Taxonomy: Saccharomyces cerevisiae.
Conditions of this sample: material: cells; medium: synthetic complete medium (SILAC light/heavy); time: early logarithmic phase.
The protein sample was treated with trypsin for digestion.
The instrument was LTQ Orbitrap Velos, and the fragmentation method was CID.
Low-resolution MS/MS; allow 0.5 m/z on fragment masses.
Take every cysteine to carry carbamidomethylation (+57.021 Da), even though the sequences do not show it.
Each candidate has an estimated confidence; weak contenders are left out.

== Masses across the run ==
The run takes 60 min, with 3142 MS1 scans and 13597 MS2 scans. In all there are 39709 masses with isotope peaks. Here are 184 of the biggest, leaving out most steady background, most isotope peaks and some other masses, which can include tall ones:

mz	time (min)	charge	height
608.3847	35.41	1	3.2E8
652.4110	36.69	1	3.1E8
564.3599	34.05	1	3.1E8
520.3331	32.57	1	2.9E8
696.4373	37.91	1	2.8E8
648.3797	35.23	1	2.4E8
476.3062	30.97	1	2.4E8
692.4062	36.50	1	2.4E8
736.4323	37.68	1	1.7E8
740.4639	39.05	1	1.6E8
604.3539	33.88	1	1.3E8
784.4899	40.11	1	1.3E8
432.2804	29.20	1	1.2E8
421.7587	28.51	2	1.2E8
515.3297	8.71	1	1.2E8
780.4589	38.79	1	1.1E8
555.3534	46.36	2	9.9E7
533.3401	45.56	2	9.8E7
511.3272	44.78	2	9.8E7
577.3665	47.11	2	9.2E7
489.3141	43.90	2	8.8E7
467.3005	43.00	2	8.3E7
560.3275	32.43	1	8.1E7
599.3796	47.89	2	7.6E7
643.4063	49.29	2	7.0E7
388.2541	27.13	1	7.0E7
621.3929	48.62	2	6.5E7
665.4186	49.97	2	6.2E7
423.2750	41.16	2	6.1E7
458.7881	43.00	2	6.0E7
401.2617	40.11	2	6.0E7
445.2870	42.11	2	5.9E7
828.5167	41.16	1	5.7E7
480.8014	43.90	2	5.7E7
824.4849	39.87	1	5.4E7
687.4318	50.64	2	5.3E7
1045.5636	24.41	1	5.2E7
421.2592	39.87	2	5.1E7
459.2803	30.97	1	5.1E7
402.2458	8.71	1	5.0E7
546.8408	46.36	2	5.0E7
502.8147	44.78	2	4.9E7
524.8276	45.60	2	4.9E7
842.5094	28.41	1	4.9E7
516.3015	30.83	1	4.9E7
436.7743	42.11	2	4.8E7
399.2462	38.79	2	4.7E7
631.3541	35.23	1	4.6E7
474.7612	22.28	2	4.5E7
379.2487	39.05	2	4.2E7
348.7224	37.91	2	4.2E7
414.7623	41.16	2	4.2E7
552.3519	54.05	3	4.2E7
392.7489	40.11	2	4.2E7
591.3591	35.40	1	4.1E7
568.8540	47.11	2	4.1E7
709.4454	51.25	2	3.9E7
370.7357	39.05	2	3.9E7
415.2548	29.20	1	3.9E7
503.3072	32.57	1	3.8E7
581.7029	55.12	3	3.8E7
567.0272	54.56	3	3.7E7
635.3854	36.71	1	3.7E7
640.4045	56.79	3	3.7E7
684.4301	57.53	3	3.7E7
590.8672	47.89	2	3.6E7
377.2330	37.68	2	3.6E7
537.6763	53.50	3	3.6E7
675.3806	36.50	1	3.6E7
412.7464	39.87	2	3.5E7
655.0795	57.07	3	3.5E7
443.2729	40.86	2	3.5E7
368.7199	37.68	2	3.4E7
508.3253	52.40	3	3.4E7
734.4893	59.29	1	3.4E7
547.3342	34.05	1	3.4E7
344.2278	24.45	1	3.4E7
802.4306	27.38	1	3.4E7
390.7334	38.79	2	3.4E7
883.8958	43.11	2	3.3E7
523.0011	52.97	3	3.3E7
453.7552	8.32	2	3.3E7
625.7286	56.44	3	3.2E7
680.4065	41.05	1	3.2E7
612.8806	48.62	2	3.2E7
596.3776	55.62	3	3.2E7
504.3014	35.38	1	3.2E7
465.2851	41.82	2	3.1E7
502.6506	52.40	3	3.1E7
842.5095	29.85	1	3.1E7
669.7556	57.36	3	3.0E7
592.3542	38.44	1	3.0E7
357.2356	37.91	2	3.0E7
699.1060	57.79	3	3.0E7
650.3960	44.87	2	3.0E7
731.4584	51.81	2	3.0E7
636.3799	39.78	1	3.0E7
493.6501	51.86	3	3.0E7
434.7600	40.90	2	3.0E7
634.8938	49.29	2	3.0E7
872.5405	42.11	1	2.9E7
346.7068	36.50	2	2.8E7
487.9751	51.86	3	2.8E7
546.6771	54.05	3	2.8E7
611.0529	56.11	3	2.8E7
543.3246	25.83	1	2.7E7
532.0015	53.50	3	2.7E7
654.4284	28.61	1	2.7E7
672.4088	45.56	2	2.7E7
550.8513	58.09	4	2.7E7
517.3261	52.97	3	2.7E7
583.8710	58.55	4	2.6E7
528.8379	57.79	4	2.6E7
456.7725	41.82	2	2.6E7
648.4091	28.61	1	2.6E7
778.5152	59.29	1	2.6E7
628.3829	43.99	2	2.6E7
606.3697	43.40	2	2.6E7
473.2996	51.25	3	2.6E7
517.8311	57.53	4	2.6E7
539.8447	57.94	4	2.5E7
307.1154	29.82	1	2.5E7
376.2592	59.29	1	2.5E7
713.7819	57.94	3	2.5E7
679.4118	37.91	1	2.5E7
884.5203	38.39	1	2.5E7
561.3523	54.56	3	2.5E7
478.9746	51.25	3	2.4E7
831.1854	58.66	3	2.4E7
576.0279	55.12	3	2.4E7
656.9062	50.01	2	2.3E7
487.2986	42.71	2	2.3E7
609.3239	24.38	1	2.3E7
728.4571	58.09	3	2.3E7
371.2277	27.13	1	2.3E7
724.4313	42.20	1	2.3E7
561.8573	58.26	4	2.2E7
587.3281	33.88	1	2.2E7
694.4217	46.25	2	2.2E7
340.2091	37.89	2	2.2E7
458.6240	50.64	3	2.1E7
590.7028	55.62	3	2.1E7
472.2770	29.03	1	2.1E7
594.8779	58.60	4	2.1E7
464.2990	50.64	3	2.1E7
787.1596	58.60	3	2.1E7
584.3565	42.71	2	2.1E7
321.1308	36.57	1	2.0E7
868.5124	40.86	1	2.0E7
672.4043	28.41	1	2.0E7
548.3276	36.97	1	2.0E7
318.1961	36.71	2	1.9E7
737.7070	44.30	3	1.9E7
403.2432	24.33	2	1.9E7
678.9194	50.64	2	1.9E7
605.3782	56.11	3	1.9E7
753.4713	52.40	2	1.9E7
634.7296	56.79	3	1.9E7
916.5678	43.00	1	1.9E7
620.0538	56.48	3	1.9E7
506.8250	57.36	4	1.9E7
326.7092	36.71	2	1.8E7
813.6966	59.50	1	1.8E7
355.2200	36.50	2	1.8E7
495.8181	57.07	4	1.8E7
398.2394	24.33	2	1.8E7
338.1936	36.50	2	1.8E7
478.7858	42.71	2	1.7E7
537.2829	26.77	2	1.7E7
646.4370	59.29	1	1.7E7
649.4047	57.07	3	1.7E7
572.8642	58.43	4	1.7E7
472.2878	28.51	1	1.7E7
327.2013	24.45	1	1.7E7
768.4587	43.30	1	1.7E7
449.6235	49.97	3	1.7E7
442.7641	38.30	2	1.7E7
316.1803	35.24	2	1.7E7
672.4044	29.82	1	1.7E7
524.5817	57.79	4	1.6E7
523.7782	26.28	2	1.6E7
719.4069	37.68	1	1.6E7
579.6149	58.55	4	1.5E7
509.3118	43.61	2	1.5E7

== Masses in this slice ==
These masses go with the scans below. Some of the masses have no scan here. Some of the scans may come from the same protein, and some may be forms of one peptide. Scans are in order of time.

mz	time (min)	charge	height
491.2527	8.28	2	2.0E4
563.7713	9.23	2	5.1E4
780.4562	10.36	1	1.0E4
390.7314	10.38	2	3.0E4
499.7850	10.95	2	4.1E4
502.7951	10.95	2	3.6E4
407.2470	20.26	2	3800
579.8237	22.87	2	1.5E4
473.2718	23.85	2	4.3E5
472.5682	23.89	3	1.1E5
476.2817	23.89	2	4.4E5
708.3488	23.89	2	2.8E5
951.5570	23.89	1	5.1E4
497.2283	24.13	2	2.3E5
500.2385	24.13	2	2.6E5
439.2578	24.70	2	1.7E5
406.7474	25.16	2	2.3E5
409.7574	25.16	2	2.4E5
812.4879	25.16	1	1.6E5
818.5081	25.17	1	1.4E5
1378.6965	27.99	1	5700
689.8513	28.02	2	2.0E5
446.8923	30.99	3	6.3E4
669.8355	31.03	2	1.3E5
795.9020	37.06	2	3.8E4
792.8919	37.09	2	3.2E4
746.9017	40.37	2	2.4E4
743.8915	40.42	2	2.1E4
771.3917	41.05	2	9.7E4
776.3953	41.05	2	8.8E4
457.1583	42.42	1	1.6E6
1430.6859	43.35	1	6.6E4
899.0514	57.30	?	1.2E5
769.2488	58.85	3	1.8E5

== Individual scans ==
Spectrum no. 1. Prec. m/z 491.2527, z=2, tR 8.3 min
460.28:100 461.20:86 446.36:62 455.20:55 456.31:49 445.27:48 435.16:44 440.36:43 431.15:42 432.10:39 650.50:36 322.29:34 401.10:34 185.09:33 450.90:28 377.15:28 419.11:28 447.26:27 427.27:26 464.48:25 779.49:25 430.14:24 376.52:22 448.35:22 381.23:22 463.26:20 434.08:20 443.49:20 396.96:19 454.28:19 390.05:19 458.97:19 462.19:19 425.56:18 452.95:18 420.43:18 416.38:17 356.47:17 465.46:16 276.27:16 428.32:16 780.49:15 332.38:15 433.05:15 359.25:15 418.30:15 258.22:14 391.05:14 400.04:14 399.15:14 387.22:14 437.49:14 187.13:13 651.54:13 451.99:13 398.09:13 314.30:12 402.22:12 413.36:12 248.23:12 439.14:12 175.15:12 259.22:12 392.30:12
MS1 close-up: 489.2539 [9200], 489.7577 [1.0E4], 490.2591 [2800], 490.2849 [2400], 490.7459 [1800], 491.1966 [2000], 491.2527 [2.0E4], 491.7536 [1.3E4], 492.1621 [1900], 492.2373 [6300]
Candidate: TTESQLHR(+10.01), almost certain
Source protein: Phospho-2-dehydro-3-deoxyheptonate aldolase, tyrosine-inhibited (ARO4, P32449) (or a close relative)
Fragment matches: 175.15 a2; 185.09 y1; 314.30 b3-18; 322.29 y2; 401.10 b4-18; 402.22 b4-18 M+1; 418.30 y3-17; 419.11 b4; 435.16 y3; 650.50 y5; 651.54 y5 M+1; 779.49 y6 or b7-18

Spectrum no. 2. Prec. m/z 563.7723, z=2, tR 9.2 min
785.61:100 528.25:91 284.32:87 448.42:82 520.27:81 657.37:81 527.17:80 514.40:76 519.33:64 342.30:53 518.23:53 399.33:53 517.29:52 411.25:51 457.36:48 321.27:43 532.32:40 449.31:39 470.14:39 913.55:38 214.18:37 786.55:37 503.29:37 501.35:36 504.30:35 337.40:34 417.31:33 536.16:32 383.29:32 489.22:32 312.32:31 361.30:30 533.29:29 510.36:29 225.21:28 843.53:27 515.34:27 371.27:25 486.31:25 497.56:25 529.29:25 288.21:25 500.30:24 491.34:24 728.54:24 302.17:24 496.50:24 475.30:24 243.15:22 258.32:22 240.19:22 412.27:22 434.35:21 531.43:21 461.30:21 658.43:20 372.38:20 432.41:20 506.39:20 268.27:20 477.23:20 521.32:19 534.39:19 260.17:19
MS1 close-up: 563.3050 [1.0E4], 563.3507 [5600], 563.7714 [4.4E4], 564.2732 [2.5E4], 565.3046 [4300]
Candidate: VNQGAEEDVR(+10.01), almost certain
Source protein: Phospho-2-dehydro-3-deoxyheptonate aldolase, tyrosine-inhibited (ARO4, P32449)
Fragment matches: 214.18 b2; 284.32 y2; 342.30 b3; 371.27 a4; 399.33 y3 or b4; 457.36 y8^2+; 510.36 y4-18; 514.40 y9^2+; 528.25 y4; 529.29 y4 M+1; 657.37 y5; 658.43 y5 M+1; 728.54 y6; 785.61 y7; 786.55 y7 M+1; 843.53 b8; 913.55 y8

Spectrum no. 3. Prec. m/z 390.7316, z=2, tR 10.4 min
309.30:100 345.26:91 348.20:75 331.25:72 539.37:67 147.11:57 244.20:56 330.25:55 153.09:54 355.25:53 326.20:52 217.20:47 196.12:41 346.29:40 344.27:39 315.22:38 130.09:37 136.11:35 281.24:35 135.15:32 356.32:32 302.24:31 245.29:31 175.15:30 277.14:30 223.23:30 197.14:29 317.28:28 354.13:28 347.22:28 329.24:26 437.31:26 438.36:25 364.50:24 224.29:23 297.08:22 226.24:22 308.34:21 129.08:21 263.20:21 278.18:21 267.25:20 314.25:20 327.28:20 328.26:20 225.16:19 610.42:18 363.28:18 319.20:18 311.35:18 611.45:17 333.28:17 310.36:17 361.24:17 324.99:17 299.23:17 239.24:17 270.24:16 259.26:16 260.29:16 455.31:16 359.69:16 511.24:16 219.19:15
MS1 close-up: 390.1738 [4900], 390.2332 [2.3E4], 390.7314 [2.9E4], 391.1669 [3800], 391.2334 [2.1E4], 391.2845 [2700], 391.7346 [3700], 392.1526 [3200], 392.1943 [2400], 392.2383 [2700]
Candidate: QLTEGVK(+6.02), almost certain
Source protein: Serine/threonine-protein kinase HRK1 (HRK1, Q08732)
Fragment matches: 135.15 y1-18; 153.09 y1; 309.30 y3; 315.22 a3; 455.31 b4-17; 511.24 b5-18; 539.37 y5; 610.42 b6-18

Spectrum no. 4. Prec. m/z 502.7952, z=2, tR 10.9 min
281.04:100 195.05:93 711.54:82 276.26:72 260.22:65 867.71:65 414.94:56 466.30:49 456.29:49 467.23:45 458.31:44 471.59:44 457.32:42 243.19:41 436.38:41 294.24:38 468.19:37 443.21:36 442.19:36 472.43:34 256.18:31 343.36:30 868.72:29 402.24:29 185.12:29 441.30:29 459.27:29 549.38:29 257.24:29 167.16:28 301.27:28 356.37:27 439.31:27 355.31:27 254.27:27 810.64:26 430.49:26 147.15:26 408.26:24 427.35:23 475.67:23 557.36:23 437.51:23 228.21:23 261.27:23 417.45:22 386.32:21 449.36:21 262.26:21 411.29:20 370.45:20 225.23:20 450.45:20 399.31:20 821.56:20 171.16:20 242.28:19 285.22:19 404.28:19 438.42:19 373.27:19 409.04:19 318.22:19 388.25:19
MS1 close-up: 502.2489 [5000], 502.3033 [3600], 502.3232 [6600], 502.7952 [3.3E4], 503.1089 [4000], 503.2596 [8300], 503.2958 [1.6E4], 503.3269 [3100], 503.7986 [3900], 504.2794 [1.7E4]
Candidate: HGVAAITTTK(+6.02), almost certain
Source protein: Phospho-2-dehydro-3-deoxyheptonate aldolase, tyrosine-inhibited (ARO4, P32449)
Fragment matches: 167.16 a2; 195.05 b2; 254.27 y2; 276.26 b3-18; 285.22 y5^2+; 294.24 b3; 355.31 y3; 356.37 y7^2+; 436.38 b5; 439.31 y4-17; 456.29 y4; 549.38 b6; 711.54 y7; 810.64 y8; 867.71 y9; 868.72 y9 M+1

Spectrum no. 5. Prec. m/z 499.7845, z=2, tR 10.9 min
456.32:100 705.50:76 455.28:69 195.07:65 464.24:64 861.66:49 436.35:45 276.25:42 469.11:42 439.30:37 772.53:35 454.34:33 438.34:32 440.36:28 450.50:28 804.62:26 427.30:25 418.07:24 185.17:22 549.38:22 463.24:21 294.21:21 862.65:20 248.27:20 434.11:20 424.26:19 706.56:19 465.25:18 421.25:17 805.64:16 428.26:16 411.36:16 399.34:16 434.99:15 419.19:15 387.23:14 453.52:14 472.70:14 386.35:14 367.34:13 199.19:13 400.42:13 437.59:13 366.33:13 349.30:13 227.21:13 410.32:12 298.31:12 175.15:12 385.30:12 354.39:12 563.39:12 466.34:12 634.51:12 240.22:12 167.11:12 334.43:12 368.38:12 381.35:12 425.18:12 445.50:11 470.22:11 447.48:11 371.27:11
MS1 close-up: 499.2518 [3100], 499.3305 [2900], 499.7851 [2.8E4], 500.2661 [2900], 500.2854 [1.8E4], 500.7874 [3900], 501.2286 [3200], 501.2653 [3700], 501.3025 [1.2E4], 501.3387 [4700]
Against scan 4, the neutral mass is about 6.02 Da lighter. The peaks in common include that scan's b2, b3, b5 and b6. Shifted by that mass: scan 4's y2 to 248.27, y3 to 349.30, y4 to 450.50, y7 to 705.50, y8 to 804.62.
Candidate: HGVAAITTTK, almost certain
Source protein: Phospho-2-dehydro-3-deoxyheptonate aldolase, tyrosine-inhibited (ARO4, P32449)
Fragment matches: 167.11 a2; 195.07 b2; 248.27 y2; 276.25 b3-18; 294.21 b3; 349.30 y3; 436.35 b5; 450.50 y4; 549.38 b6; 563.39 y5; 634.51 y6; 705.50 y7; 706.56 y7 M+1; 804.62 y8; 805.64 y8 M+1; 861.66 y9; 862.65 y9 M+1

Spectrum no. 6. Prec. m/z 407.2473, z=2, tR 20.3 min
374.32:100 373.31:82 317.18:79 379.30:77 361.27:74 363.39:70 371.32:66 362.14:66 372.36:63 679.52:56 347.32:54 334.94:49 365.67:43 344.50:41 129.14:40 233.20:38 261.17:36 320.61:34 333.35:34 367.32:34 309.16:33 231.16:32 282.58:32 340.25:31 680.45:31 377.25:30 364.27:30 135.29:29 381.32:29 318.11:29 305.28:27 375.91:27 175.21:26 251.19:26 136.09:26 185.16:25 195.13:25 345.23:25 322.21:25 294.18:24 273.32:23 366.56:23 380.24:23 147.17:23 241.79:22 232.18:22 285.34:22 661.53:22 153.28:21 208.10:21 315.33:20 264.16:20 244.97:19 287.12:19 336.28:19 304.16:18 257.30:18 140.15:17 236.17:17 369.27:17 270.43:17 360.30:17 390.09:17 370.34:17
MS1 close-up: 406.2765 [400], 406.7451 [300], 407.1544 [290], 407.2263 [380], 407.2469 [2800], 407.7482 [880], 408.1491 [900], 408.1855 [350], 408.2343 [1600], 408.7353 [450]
Candidate: unknown

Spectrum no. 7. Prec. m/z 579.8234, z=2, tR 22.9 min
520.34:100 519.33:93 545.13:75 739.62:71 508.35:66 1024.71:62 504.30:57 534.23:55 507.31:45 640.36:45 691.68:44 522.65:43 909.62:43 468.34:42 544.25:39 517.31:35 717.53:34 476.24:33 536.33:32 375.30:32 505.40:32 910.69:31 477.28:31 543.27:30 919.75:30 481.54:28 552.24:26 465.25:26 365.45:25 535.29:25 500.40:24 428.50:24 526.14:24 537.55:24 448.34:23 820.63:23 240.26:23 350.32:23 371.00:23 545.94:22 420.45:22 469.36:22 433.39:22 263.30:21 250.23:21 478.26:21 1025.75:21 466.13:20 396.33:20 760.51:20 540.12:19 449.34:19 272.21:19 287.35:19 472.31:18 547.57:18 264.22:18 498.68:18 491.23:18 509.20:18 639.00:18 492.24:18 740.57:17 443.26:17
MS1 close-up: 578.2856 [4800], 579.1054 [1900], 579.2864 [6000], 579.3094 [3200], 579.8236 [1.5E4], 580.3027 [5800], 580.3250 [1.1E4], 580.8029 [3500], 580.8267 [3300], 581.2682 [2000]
Candidate: K(+6.02)DGIVGDEVSK(+6.02), almost certain
Source protein: Peroxisomal membrane protein PEX14 (PEX14, P53112)
Fragment matches: 240.26 y2; 250.23 b2; 420.45 b4; 468.34 y4; 519.33 b5; 640.36 y6; 691.68 b7; 739.62 y7; 740.57 y7 M+1; 820.63 b8; 909.62 y9; 910.69 y9 M+1; 919.75 b9; 1024.71 y10; 1025.75 y10 M+1

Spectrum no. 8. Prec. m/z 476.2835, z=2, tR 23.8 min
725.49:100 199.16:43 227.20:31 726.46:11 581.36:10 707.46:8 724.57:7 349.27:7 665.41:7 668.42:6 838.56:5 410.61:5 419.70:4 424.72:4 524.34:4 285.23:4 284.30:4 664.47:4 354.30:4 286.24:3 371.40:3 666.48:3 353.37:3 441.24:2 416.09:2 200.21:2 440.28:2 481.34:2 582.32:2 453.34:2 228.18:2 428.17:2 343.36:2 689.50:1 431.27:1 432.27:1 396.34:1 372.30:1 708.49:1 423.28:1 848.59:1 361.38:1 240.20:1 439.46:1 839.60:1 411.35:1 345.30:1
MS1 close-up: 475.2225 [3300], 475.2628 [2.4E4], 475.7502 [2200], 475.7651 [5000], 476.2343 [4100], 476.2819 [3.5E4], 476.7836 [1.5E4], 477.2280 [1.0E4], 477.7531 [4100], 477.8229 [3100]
Candidate: LLGSGAGGSVK(+6.02), almost certain
Source protein: Serine/threonine-protein kinase HRK1 (HRK1, Q08732)
Fragment matches: 199.16 a2; 227.20 b2; 284.30 b3; 353.37 b4-18; 371.40 b4; 372.30 b4 M+1; 524.34 y6; 581.36 y7; 582.32 y7 M+1; 668.42 y8; 707.46 y9-18; 725.49 y9; 726.46 y9 M+1; 838.56 y10; 839.60 y10 M+1

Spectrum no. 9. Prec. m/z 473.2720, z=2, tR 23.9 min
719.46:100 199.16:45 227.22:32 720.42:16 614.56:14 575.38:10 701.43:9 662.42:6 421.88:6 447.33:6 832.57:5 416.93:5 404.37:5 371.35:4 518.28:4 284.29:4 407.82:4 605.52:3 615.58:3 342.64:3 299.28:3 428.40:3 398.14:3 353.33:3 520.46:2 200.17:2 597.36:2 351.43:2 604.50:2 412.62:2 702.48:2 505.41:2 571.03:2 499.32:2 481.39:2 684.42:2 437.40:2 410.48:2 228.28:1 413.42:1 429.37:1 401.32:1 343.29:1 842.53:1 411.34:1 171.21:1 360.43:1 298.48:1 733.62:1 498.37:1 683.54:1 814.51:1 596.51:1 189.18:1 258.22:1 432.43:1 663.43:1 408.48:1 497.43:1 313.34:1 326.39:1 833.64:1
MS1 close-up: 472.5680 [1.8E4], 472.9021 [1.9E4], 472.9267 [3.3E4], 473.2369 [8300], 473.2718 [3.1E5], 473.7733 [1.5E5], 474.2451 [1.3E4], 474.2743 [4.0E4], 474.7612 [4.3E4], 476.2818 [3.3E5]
Relative to scan 8, the neutral mass is about 6.02 Da lighter. Recurring here: scan 8's b2, b3 and b4. Moved by the same mass: scan 8's y6 to 518.28, y7 to 575.38, y8 to 662.42, y9 to 719.46, y10 to 832.57.
Candidate: LLGSGAGGSVK, almost certain
Source protein: Serine/threonine-protein kinase HRK1 (HRK1, Q08732)
Fragment matches: 199.16 a2; 227.22 b2; 284.29 b3; 353.33 b4-18; 371.35 b4; 416.93 y10^2+; 428.40 b5; 447.33 y5; 518.28 y6; 575.38 y7; 662.42 y8; 663.43 y8 M+1; 701.43 y9-18; 702.48 y9-18 M+1; 719.46 y9; 720.42 y9 M+1; 832.57 y10; 833.64 y10 M+1

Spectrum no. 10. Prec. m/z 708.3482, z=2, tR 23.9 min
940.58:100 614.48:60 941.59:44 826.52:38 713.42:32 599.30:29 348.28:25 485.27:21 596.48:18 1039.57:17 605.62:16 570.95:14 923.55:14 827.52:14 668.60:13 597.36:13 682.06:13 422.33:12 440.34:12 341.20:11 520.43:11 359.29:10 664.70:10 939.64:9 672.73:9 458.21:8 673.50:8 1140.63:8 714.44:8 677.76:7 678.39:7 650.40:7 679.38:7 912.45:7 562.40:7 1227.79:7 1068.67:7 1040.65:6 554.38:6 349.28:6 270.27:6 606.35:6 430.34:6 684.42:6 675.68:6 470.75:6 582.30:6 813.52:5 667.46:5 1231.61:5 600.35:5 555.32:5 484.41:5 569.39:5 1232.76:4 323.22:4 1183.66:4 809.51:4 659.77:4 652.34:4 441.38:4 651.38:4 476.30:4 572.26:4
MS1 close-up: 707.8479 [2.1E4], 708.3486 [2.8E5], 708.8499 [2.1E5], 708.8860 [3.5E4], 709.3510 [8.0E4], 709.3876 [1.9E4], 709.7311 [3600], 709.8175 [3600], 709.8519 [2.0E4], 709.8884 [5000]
Candidate: STSTVNLNNHYR(+10.01), almost certain
Source protein: Serine/threonine-protein kinase HRK1 (HRK1, Q08732)
Fragment matches: 348.28 y2; 359.29 b4-18; 458.21 b5-18; 476.30 b5; 485.27 y3; 520.43 y8^2+; 570.95 y9^2+; 572.26 b6-18; 582.30 y4-17; 599.30 y4; 600.35 y4 M+1; 605.62 y10-18^2+; 614.48 y10^2+; 713.42 y5; 714.44 y5 M+1; 809.51 y6-17; 826.52 y6; 827.52 y6 M+1; 923.55 y7-17; 940.58 y7; 941.59 y7 M+1; 1039.57 y8; 1068.67 b10; 1140.63 y9; 1227.79 y10; 1231.61 b11; 1232.76 b11 M+1

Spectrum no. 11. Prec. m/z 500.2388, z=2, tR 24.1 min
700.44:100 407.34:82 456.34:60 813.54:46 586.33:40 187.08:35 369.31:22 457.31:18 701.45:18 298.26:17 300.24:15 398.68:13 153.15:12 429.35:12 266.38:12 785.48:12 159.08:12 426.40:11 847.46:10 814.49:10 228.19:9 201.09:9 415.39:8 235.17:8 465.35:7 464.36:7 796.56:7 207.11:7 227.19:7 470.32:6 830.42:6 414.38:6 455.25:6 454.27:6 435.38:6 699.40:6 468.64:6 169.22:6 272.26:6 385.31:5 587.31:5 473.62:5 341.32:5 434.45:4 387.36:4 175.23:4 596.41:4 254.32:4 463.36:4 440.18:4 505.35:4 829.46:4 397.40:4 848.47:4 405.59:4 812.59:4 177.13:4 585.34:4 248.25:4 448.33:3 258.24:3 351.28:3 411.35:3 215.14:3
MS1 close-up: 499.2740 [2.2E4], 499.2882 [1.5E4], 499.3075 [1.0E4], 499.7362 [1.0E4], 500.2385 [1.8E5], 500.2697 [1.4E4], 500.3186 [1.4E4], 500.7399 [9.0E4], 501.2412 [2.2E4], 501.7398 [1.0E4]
Candidate: GEINCCLK(+6.02), almost certain
Source protein: Serine/threonine-protein kinase HRK1 (HRK1, Q08732)
Fragment matches: 153.15 y1; 159.08 a2; 169.22 b2-18; 187.08 b2; 266.38 y2; 272.26 a3; 300.24 b3; 407.34 y6^2+; 414.38 b4; 426.40 y3; 586.33 y4; 587.31 y4 M+1; 700.44 y5; 701.45 y5 M+1; 796.56 y6-17; 813.54 y6; 814.49 y6 M+1; 829.46 b7-18; 830.42 b7-17; 847.46 b7; 848.47 b7 M+1

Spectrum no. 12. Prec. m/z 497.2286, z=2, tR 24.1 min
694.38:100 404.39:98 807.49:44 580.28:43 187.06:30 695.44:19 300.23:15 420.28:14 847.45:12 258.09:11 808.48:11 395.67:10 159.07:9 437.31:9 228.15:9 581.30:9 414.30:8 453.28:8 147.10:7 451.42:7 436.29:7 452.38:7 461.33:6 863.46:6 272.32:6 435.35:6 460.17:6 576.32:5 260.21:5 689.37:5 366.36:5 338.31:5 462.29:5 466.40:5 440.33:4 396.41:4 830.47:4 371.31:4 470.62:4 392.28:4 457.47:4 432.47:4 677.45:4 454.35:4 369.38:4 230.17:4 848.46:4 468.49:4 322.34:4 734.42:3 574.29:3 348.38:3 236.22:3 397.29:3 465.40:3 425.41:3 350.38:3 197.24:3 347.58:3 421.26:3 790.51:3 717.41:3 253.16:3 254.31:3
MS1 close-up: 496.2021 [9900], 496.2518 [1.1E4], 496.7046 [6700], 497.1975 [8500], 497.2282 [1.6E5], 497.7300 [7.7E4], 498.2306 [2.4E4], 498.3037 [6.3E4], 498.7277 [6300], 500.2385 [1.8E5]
Compared with scan 11, the neutral mass is about 6.02 Da lighter. The peaks in common include scan 11's b2, b3, b4 and b7. Shifted by that mass: scan 11's y1 to 147.10, y2 to 260.21, y3 to 420.28, y4 to 580.28, y5 to 694.38.
Candidate: GEINCCLK, almost certain
Source protein: Serine/threonine-protein kinase HRK1 (HRK1, Q08732)
Fragment matches: 147.10 y1; 159.07 a2; 187.06 b2; 260.21 y2; 272.32 a3; 300.23 b3; 404.39 y6^2+; 414.30 b4; 420.28 y3; 421.26 y3 M+1; 574.29 b5; 580.28 y4; 581.30 y4 M+1; 694.38 y5; 695.44 y5 M+1; 734.42 b6; 790.51 y6-17; 807.49 y6; 808.48 y6 M+1; 830.47 b7-17; 847.45 b7; 848.46 b7 M+1

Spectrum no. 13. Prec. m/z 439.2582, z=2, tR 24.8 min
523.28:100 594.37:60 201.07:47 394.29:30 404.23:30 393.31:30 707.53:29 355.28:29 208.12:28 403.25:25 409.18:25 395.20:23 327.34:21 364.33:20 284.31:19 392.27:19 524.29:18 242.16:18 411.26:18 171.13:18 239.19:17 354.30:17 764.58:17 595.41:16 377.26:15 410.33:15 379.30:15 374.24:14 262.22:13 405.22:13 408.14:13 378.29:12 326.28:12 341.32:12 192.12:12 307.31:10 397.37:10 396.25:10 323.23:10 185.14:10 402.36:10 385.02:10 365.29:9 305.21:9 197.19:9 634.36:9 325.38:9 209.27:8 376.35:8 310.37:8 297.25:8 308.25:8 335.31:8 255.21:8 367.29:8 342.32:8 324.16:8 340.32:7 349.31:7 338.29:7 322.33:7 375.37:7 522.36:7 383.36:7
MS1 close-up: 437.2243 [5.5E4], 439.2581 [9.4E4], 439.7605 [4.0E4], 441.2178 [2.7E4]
Candidate: LGLAPEGSK(+6.02), almost certain
Source protein: Sterol 24-C-methyltransferase ERG6 (ERG6, P25087)
Fragment matches: 171.13 b2; 262.22 y5^2+; 284.31 b3; 297.25 y3; 338.29 b4-17; 354.30 y7^2+; 355.28 b4; 523.28 y5; 524.29 y5 M+1; 594.37 y6; 595.41 y6 M+1; 707.53 y7; 764.58 y8

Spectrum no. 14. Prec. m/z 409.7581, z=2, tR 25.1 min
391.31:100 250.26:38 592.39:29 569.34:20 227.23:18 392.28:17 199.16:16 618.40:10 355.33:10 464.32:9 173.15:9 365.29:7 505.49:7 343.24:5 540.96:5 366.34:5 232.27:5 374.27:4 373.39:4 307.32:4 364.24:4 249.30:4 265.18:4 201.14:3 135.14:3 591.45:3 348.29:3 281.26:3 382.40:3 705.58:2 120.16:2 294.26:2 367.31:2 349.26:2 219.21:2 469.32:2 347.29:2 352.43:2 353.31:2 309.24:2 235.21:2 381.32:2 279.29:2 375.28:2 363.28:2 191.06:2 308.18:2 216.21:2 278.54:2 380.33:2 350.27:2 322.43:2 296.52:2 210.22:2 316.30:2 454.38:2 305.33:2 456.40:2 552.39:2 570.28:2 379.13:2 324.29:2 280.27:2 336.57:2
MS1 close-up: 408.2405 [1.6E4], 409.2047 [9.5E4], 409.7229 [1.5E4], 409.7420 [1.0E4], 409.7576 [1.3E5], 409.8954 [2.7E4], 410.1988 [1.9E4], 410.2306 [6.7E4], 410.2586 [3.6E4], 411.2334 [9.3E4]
Candidate: ILQVDPK(+6.02), almost certain
Source protein: Serine/threonine-protein kinase HRK1 (HRK1, Q08732)
Fragment matches: 135.14 y1-18; 199.16 a2; 227.23 b2; 232.27 y2-18; 250.26 y2; 347.29 y3-18; 348.29 y3-17; 355.33 b3; 365.29 y3; 464.32 y4; 569.34 b5; 570.28 b5 M+1; 592.39 y5; 705.58 y6

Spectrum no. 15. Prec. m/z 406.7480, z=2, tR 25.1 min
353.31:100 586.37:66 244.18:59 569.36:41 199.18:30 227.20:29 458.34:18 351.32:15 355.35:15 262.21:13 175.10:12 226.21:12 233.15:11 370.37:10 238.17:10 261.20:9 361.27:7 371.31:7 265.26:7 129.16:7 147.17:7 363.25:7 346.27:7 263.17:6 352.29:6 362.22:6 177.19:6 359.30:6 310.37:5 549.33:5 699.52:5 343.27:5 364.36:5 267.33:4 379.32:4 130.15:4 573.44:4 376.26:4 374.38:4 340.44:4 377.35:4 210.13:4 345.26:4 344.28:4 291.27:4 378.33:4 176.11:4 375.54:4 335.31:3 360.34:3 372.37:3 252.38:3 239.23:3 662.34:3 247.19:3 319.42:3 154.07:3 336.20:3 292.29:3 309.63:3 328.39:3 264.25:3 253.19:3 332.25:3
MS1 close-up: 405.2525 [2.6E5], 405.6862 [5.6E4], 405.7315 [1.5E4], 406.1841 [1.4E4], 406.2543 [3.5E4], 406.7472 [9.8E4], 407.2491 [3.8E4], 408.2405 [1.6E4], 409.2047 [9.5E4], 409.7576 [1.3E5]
Relative to scan 14, this peptide measures about 6.02 Da lighter. The peaks in common include scan 14's b2, b3 and b5. Shifted by that mass: scan 14's y2 to 244.18, y3 to 359.30, y4 to 458.34, y5 to 586.37, y6 to 699.52.
Candidate: ILQVDPK, almost certain
Source protein: Serine/threonine-protein kinase HRK1 (HRK1, Q08732)
Fragment matches: 129.16 y1-18; 147.17 y1; 199.18 a2; 226.21 y2-18; 227.20 b2; 244.18 y2; 355.35 b3; 359.30 y3; 458.34 y4; 569.36 b5; 586.37 y5; 699.52 y6

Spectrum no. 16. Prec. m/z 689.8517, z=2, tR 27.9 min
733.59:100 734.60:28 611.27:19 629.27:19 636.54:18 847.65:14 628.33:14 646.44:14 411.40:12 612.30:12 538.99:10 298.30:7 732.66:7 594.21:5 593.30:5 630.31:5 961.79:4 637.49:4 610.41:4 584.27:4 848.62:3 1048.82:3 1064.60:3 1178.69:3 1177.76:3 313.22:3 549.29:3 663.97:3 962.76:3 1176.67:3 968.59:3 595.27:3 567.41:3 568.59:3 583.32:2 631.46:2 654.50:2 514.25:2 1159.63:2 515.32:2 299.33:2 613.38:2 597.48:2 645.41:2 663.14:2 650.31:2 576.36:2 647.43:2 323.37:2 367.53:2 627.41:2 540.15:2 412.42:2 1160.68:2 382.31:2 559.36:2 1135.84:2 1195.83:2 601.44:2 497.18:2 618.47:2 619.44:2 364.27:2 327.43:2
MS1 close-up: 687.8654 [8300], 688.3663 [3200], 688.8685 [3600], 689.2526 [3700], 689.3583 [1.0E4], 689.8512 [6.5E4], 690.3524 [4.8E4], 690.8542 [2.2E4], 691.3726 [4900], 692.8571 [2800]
Candidate: ENSSNNPPQLIR(+10.01), almost certain
Source protein: Serine/threonine-protein kinase HRK1 (HRK1, Q08732)
Fragment matches: 298.30 y2; 313.22 b3-18; 367.53 y6^2+; 411.40 y3; 412.42 y3 M+1; 514.25 b5-18; 628.33 b6-18; 629.27 b6-17; 630.31 b6-17 M+1; 636.54 y5; 637.49 y5 M+1; 646.44 b6; 647.43 b6 M+1; 733.59 y6; 734.60 y6 M+1; 847.65 y7; 848.62 y7 M+1; 961.79 y8; 962.76 y8 M+1; 968.59 b9; 1048.82 y9; 1064.60 b10-17; 1176.67 b11-18; 1177.76 b11-17

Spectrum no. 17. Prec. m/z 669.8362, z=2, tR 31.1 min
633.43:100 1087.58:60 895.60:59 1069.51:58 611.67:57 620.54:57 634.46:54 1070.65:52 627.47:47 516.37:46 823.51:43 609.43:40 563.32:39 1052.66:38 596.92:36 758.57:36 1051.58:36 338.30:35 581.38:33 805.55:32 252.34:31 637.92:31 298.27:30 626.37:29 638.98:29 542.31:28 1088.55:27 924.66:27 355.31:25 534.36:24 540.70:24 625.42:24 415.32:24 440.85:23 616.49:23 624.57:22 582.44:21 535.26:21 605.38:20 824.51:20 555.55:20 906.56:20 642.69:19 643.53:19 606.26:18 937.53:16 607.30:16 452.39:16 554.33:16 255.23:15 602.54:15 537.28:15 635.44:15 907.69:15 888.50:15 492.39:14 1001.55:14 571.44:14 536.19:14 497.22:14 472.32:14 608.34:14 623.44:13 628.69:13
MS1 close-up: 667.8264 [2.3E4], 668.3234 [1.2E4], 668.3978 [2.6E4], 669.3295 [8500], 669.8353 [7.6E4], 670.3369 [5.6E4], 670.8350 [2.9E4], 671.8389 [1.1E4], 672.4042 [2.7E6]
Candidate: EENAHLETYK(+6.02)V, almost certain
Source protein: Serine/threonine-protein kinase HRK1 (HRK1, Q08732)
Fragment matches: 252.34 y2; 355.31 b3-18; 415.32 y3; 516.37 y4; 563.32 b5-18; 581.38 b5; 758.57 y6; 823.51 b7; 824.51 b7 M+1; 895.60 y7; 906.56 b8-18; 924.66 b8; 1087.58 b9; 1088.55 b9 M+1

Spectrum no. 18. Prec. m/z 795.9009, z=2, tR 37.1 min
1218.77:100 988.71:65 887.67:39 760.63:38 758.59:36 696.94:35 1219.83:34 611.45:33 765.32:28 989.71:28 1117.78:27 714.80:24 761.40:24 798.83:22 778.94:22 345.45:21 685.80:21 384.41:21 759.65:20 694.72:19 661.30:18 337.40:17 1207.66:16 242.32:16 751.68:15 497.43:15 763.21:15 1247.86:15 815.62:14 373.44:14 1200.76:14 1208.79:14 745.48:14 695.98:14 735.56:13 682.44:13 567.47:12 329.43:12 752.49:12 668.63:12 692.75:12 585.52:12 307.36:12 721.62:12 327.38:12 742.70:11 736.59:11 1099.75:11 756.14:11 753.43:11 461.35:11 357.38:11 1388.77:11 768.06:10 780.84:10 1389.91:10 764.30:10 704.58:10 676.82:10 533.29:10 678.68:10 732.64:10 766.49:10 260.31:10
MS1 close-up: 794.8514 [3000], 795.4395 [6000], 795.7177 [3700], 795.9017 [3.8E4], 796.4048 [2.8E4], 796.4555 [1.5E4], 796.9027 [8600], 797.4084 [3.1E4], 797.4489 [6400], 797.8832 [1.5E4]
Candidate: TTGITETEFNIGSSK(+6.02), almost certain
Source protein: Guanine nucleotide-binding protein alpha-1 subunit (GPA1, P08539)
Fragment matches: 242.32 b3-18; 260.31 b3; 327.38 y3; 345.45 a4; 373.44 b4; 384.41 y4; 497.43 y5; 585.52 b6-18; 611.45 y6; 704.58 b7; 758.59 y7; 759.65 y7 M+1; 815.62 b8-18; 887.67 y8; 988.71 y9; 989.71 y9 M+1; 1099.75 y10-18; 1117.78 y10; 1200.76 y11-18; 1207.66 b11; 1208.79 b11 M+1; 1218.77 y11; 1219.83 y11 M+1; 1388.77 y13; 1389.91 y13 M+1

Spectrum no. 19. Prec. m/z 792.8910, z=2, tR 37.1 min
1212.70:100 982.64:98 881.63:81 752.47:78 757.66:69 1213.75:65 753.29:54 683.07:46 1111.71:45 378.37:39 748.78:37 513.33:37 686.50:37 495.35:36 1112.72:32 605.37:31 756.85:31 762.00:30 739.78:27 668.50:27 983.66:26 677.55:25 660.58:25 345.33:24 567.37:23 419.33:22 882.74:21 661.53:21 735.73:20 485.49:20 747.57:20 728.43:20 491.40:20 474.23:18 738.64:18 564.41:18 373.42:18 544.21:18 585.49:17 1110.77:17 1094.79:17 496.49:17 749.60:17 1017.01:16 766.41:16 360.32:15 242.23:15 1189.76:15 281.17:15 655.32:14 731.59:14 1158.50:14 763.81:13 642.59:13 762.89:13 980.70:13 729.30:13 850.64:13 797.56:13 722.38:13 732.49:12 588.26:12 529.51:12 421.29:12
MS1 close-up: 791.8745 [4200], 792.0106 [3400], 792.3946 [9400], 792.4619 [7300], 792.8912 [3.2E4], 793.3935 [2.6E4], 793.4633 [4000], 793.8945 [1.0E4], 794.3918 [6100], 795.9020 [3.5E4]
Against scan 18, this peptide measures about 6.02 Da lighter. Recurring here: scan 18's b4. Shifted by that mass: that scan's y4 to 378.37, y5 to 491.40, y6 to 605.37, y7 to 752.47, y8 to 881.63.
Candidate: TTGITETEFNIGSSK, almost certain
Source protein: Guanine nucleotide-binding protein alpha-1 subunit (GPA1, P08539)
Fragment matches: 242.23 b3-18; 345.33 a4; 360.32 y4-18; 373.42 b4; 378.37 y4; 491.40 y5; 585.49 b6-18; 605.37 y6; 686.50 b7-18; 752.47 y7; 881.63 y8; 882.74 y8 M+1; 980.70 b9; 982.64 y9; 983.66 y9 M+1; 1111.71 y10; 1112.72 y10 M+1; 1189.76 b11-18; 1212.70 y11; 1213.75 y11 M+1

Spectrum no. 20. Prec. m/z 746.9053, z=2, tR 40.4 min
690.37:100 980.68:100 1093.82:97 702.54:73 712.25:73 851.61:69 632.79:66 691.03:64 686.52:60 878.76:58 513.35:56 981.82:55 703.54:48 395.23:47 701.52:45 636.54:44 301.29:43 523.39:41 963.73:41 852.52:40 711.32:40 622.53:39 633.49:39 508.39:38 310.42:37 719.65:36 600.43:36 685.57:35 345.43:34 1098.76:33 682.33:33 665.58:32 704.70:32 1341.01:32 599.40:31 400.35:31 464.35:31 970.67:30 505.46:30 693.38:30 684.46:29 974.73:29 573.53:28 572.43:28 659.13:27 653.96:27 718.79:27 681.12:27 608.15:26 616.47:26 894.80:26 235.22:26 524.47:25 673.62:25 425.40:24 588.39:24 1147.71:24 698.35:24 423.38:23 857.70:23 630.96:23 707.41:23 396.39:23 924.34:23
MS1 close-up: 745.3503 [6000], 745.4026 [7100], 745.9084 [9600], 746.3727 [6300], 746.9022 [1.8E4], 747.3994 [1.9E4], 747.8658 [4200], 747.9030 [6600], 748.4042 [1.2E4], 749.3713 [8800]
Candidate: ANDVIEQSLQLEK(+6.02), highly likely
Source protein: Guanine nucleotide-binding protein alpha-1 subunit (GPA1, P08539)
Fragment matches: 301.29 b3; 395.23 y3; 400.35 b4; 505.46 y4-18; 513.35 b5; 523.39 y4; 636.54 y5; 851.61 y7; 852.52 y7 M+1; 970.67 b9; 980.68 y8; 981.82 y8 M+1; 1093.82 y9; 1098.76 b10

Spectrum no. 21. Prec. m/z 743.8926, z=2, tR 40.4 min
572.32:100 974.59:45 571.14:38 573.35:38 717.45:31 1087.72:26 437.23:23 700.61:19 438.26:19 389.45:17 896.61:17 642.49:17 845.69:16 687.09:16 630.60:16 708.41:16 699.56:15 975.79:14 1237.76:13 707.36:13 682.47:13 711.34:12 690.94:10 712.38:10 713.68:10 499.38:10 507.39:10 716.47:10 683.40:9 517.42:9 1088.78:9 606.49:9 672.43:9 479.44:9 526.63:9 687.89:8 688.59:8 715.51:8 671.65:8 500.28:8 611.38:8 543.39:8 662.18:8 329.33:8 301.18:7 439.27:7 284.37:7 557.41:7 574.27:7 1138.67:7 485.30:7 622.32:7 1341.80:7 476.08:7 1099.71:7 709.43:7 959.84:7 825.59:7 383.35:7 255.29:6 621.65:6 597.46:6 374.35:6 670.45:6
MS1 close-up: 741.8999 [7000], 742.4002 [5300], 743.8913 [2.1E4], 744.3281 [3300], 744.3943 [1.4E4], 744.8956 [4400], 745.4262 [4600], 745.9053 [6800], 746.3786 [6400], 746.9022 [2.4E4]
Compared with scan 20, this peptide measures about 6.03 Da lighter. The peaks in common include that scan's b3. Shifted by that mass: that scan's y3 to 389.45, y4 to 517.42, y5 to 630.60, y7 to 845.69, y8 to 974.59.
Candidate: ANDVIEQSLQLEK, almost certain
Source protein: Guanine nucleotide-binding protein alpha-1 subunit (GPA1, P08539)
Fragment matches: 284.37 b3-17; 301.18 b3; 383.35 b4-17; 389.45 y3; 485.30 a5; 499.38 y4-18; 517.42 y4; 630.60 y5; 642.49 b6; 699.56 y6-18 or y12-18^2+; 700.61 y6-17; 717.45 y6; 845.69 y7; 974.59 y8; 1087.72 y9; 1088.78 y9 M+1

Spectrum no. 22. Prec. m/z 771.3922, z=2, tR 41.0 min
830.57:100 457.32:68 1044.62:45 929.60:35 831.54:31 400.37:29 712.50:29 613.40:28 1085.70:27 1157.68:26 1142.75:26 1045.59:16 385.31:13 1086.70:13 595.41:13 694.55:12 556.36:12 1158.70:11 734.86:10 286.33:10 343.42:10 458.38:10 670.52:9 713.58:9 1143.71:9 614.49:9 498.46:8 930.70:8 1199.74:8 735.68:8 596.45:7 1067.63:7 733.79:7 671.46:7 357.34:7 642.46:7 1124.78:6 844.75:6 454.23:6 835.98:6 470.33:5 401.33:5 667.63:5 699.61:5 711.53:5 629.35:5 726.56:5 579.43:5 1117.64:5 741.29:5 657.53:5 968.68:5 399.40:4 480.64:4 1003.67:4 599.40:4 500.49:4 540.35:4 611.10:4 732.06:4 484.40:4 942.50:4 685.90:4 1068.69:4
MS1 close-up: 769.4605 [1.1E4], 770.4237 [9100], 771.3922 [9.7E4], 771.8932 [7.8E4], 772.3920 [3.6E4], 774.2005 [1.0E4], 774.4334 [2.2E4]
Candidate: GDLVLDVGCGVGGPAR, almost certain
Source protein: Sterol 24-C-methyltransferase ERG6 (ERG6, P25087)
Fragment matches: 286.33 b3; 343.42 y3; 357.34 a4; 385.31 b4; 400.37 y4; 401.33 y4 M+1; 457.32 y5; 458.38 y5 M+1; 470.33 a5; 498.46 b5; 556.36 y6; 579.43 y12^2+; 595.41 b6-18 or y7-18; 613.40 b6 or y7; 694.55 b7-18; 712.50 b7; 713.58 b7 M+1; 830.57 y9; 831.54 y9 M+1; 929.60 y10; 930.70 y10 M+1; 968.68 b10-18; 1044.62 y11; 1045.59 y11 M+1; 1067.63 b11-18; 1068.69 b11-18 M+1; 1085.70 b11; 1086.70 b11 M+1; 1124.78 b12-18; 1142.75 b12; 1143.71 b12 M+1; 1157.68 y12; 1158.70 y12 M+1; 1199.74 b13

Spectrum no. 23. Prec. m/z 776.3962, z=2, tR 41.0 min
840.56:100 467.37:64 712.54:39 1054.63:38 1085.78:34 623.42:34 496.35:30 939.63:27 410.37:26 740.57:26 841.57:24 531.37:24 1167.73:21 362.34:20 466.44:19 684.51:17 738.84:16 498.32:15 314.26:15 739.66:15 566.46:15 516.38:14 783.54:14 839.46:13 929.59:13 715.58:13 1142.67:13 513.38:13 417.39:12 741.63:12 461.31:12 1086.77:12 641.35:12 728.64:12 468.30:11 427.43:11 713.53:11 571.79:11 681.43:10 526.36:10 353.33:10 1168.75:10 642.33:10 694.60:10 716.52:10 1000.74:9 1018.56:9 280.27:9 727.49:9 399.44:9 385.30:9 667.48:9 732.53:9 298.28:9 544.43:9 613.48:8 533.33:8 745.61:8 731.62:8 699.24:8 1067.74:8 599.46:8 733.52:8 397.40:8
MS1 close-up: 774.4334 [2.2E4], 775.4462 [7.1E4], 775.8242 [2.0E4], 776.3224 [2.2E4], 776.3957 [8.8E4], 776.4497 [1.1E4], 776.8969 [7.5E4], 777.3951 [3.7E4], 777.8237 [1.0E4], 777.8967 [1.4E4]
Against scan 22, the neutral mass is about 10.01 Da heavier. Recurring here: scan 22's b4, b5, b7, b11 and b12. Moved by the same mass: scan 22's y3 to 353.33, y4 to 410.37, y5 to 467.37, y6 to 566.46, y9 to 840.56.
Candidate: GDLVLDVGCGVGGPAR(+10.01), almost certain
Source protein: Sterol 24-C-methyltransferase ERG6 (ERG6, P25087)
Fragment matches: 353.33 y3; 385.30 b4; 410.37 y4; 467.37 y5; 468.30 y5 M+1; 498.32 b5; 566.46 y6; 613.48 b6; 623.42 y7; 684.51 a7; 694.60 b7-18; 712.54 b7; 713.53 b7 M+1; 783.54 y8; 840.56 y9; 841.57 y9 M+1; 929.59 b9; 939.63 y10; 1054.63 y11; 1067.74 b11-18; 1085.78 b11; 1086.77 b11 M+1; 1142.67 b12; 1167.73 y12; 1168.75 y12 M+1

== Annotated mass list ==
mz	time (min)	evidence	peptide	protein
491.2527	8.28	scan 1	TTESQLHR(+10.01)	ARO4 (or a close relative)
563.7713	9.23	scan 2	VNQGAEEDVR(+10.01)	ARO4
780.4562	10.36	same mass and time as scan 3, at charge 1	QLTEGVK(+6.02)	HRK1
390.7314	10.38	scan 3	QLTEGVK(+6.02)	HRK1
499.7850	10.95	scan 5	HGVAAITTTK	ARO4
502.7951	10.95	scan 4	HGVAAITTTK(+6.02)	ARO4
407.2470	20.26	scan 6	unassigned	-
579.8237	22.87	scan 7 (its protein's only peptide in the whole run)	K(+6.02)DGIVGDEVSK(+6.02)	PEX14 (rests on one peptide)
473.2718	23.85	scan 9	LLGSGAGGSVK	HRK1
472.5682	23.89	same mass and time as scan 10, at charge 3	STSTVNLNNHYR(+10.01)	HRK1
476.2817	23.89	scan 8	LLGSGAGGSVK(+6.02)	HRK1
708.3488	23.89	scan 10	STSTVNLNNHYR(+10.01)	HRK1
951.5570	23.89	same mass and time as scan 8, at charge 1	LLGSGAGGSVK(+6.02)	HRK1
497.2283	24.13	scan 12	GEINCCLK	HRK1
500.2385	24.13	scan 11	GEINCCLK(+6.02)	HRK1
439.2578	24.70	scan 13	LGLAPEGSK(+6.02)	ERG6
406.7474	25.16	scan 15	ILQVDPK	HRK1
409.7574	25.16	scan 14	ILQVDPK(+6.02)	HRK1
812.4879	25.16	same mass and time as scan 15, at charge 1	ILQVDPK	HRK1
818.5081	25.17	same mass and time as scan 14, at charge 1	ILQVDPK(+6.02)	HRK1
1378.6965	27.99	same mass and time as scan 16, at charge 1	ENSSNNPPQLIR(+10.01)	HRK1
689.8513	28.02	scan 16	ENSSNNPPQLIR(+10.01)	HRK1
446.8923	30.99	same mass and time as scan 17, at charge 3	EENAHLETYK(+6.02)V	HRK1
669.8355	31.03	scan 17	EENAHLETYK(+6.02)V	HRK1
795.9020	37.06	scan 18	TTGITETEFNIGSSK(+6.02)	GPA1
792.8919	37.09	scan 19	TTGITETEFNIGSSK	GPA1
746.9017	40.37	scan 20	ANDVIEQSLQLEK(+6.02)	GPA1
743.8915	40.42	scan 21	ANDVIEQSLQLEK	GPA1
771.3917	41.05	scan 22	GDLVLDVGCGVGGPAR	ERG6
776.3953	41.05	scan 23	GDLVLDVGCGVGGPAR(+10.01)	ERG6
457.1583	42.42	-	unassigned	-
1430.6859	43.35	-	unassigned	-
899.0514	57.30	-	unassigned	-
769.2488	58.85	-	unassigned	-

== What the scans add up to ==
- Scans 1, 2, 4 and 5: 3 peptides of Phospho-2-dehydro-3-deoxyheptonate aldolase, tyrosine-inhibited (ARO4, P32449). These scans cover residues 15-24, 181-188 and 230-239 of its 370 residues. 1 of the peptides could also come from a close relative.
- Scans 3, 8, 9, 10, 11, 12, 14, 15, 16 and 17: 7 peptides of Serine/threonine-protein kinase HRK1 (HRK1, Q08732). These scans cover residues 22-33, 158-169, 220-230, 315-329, 702-708 and 749-759 of its 759 residues.
- Scans 13, 22 and 23: 2 peptides of Sterol 24-C-methyltransferase ERG6 (ERG6, P25087). These scans cover residues 120-135 and 327-335 of its 383 residues.
- Scans 18, 19, 20 and 21: 2 peptides of Guanine nucleotide-binding protein alpha-1 subunit (GPA1, P08539). These scans cover residues 23-35 and 300-314 of its 472 residues.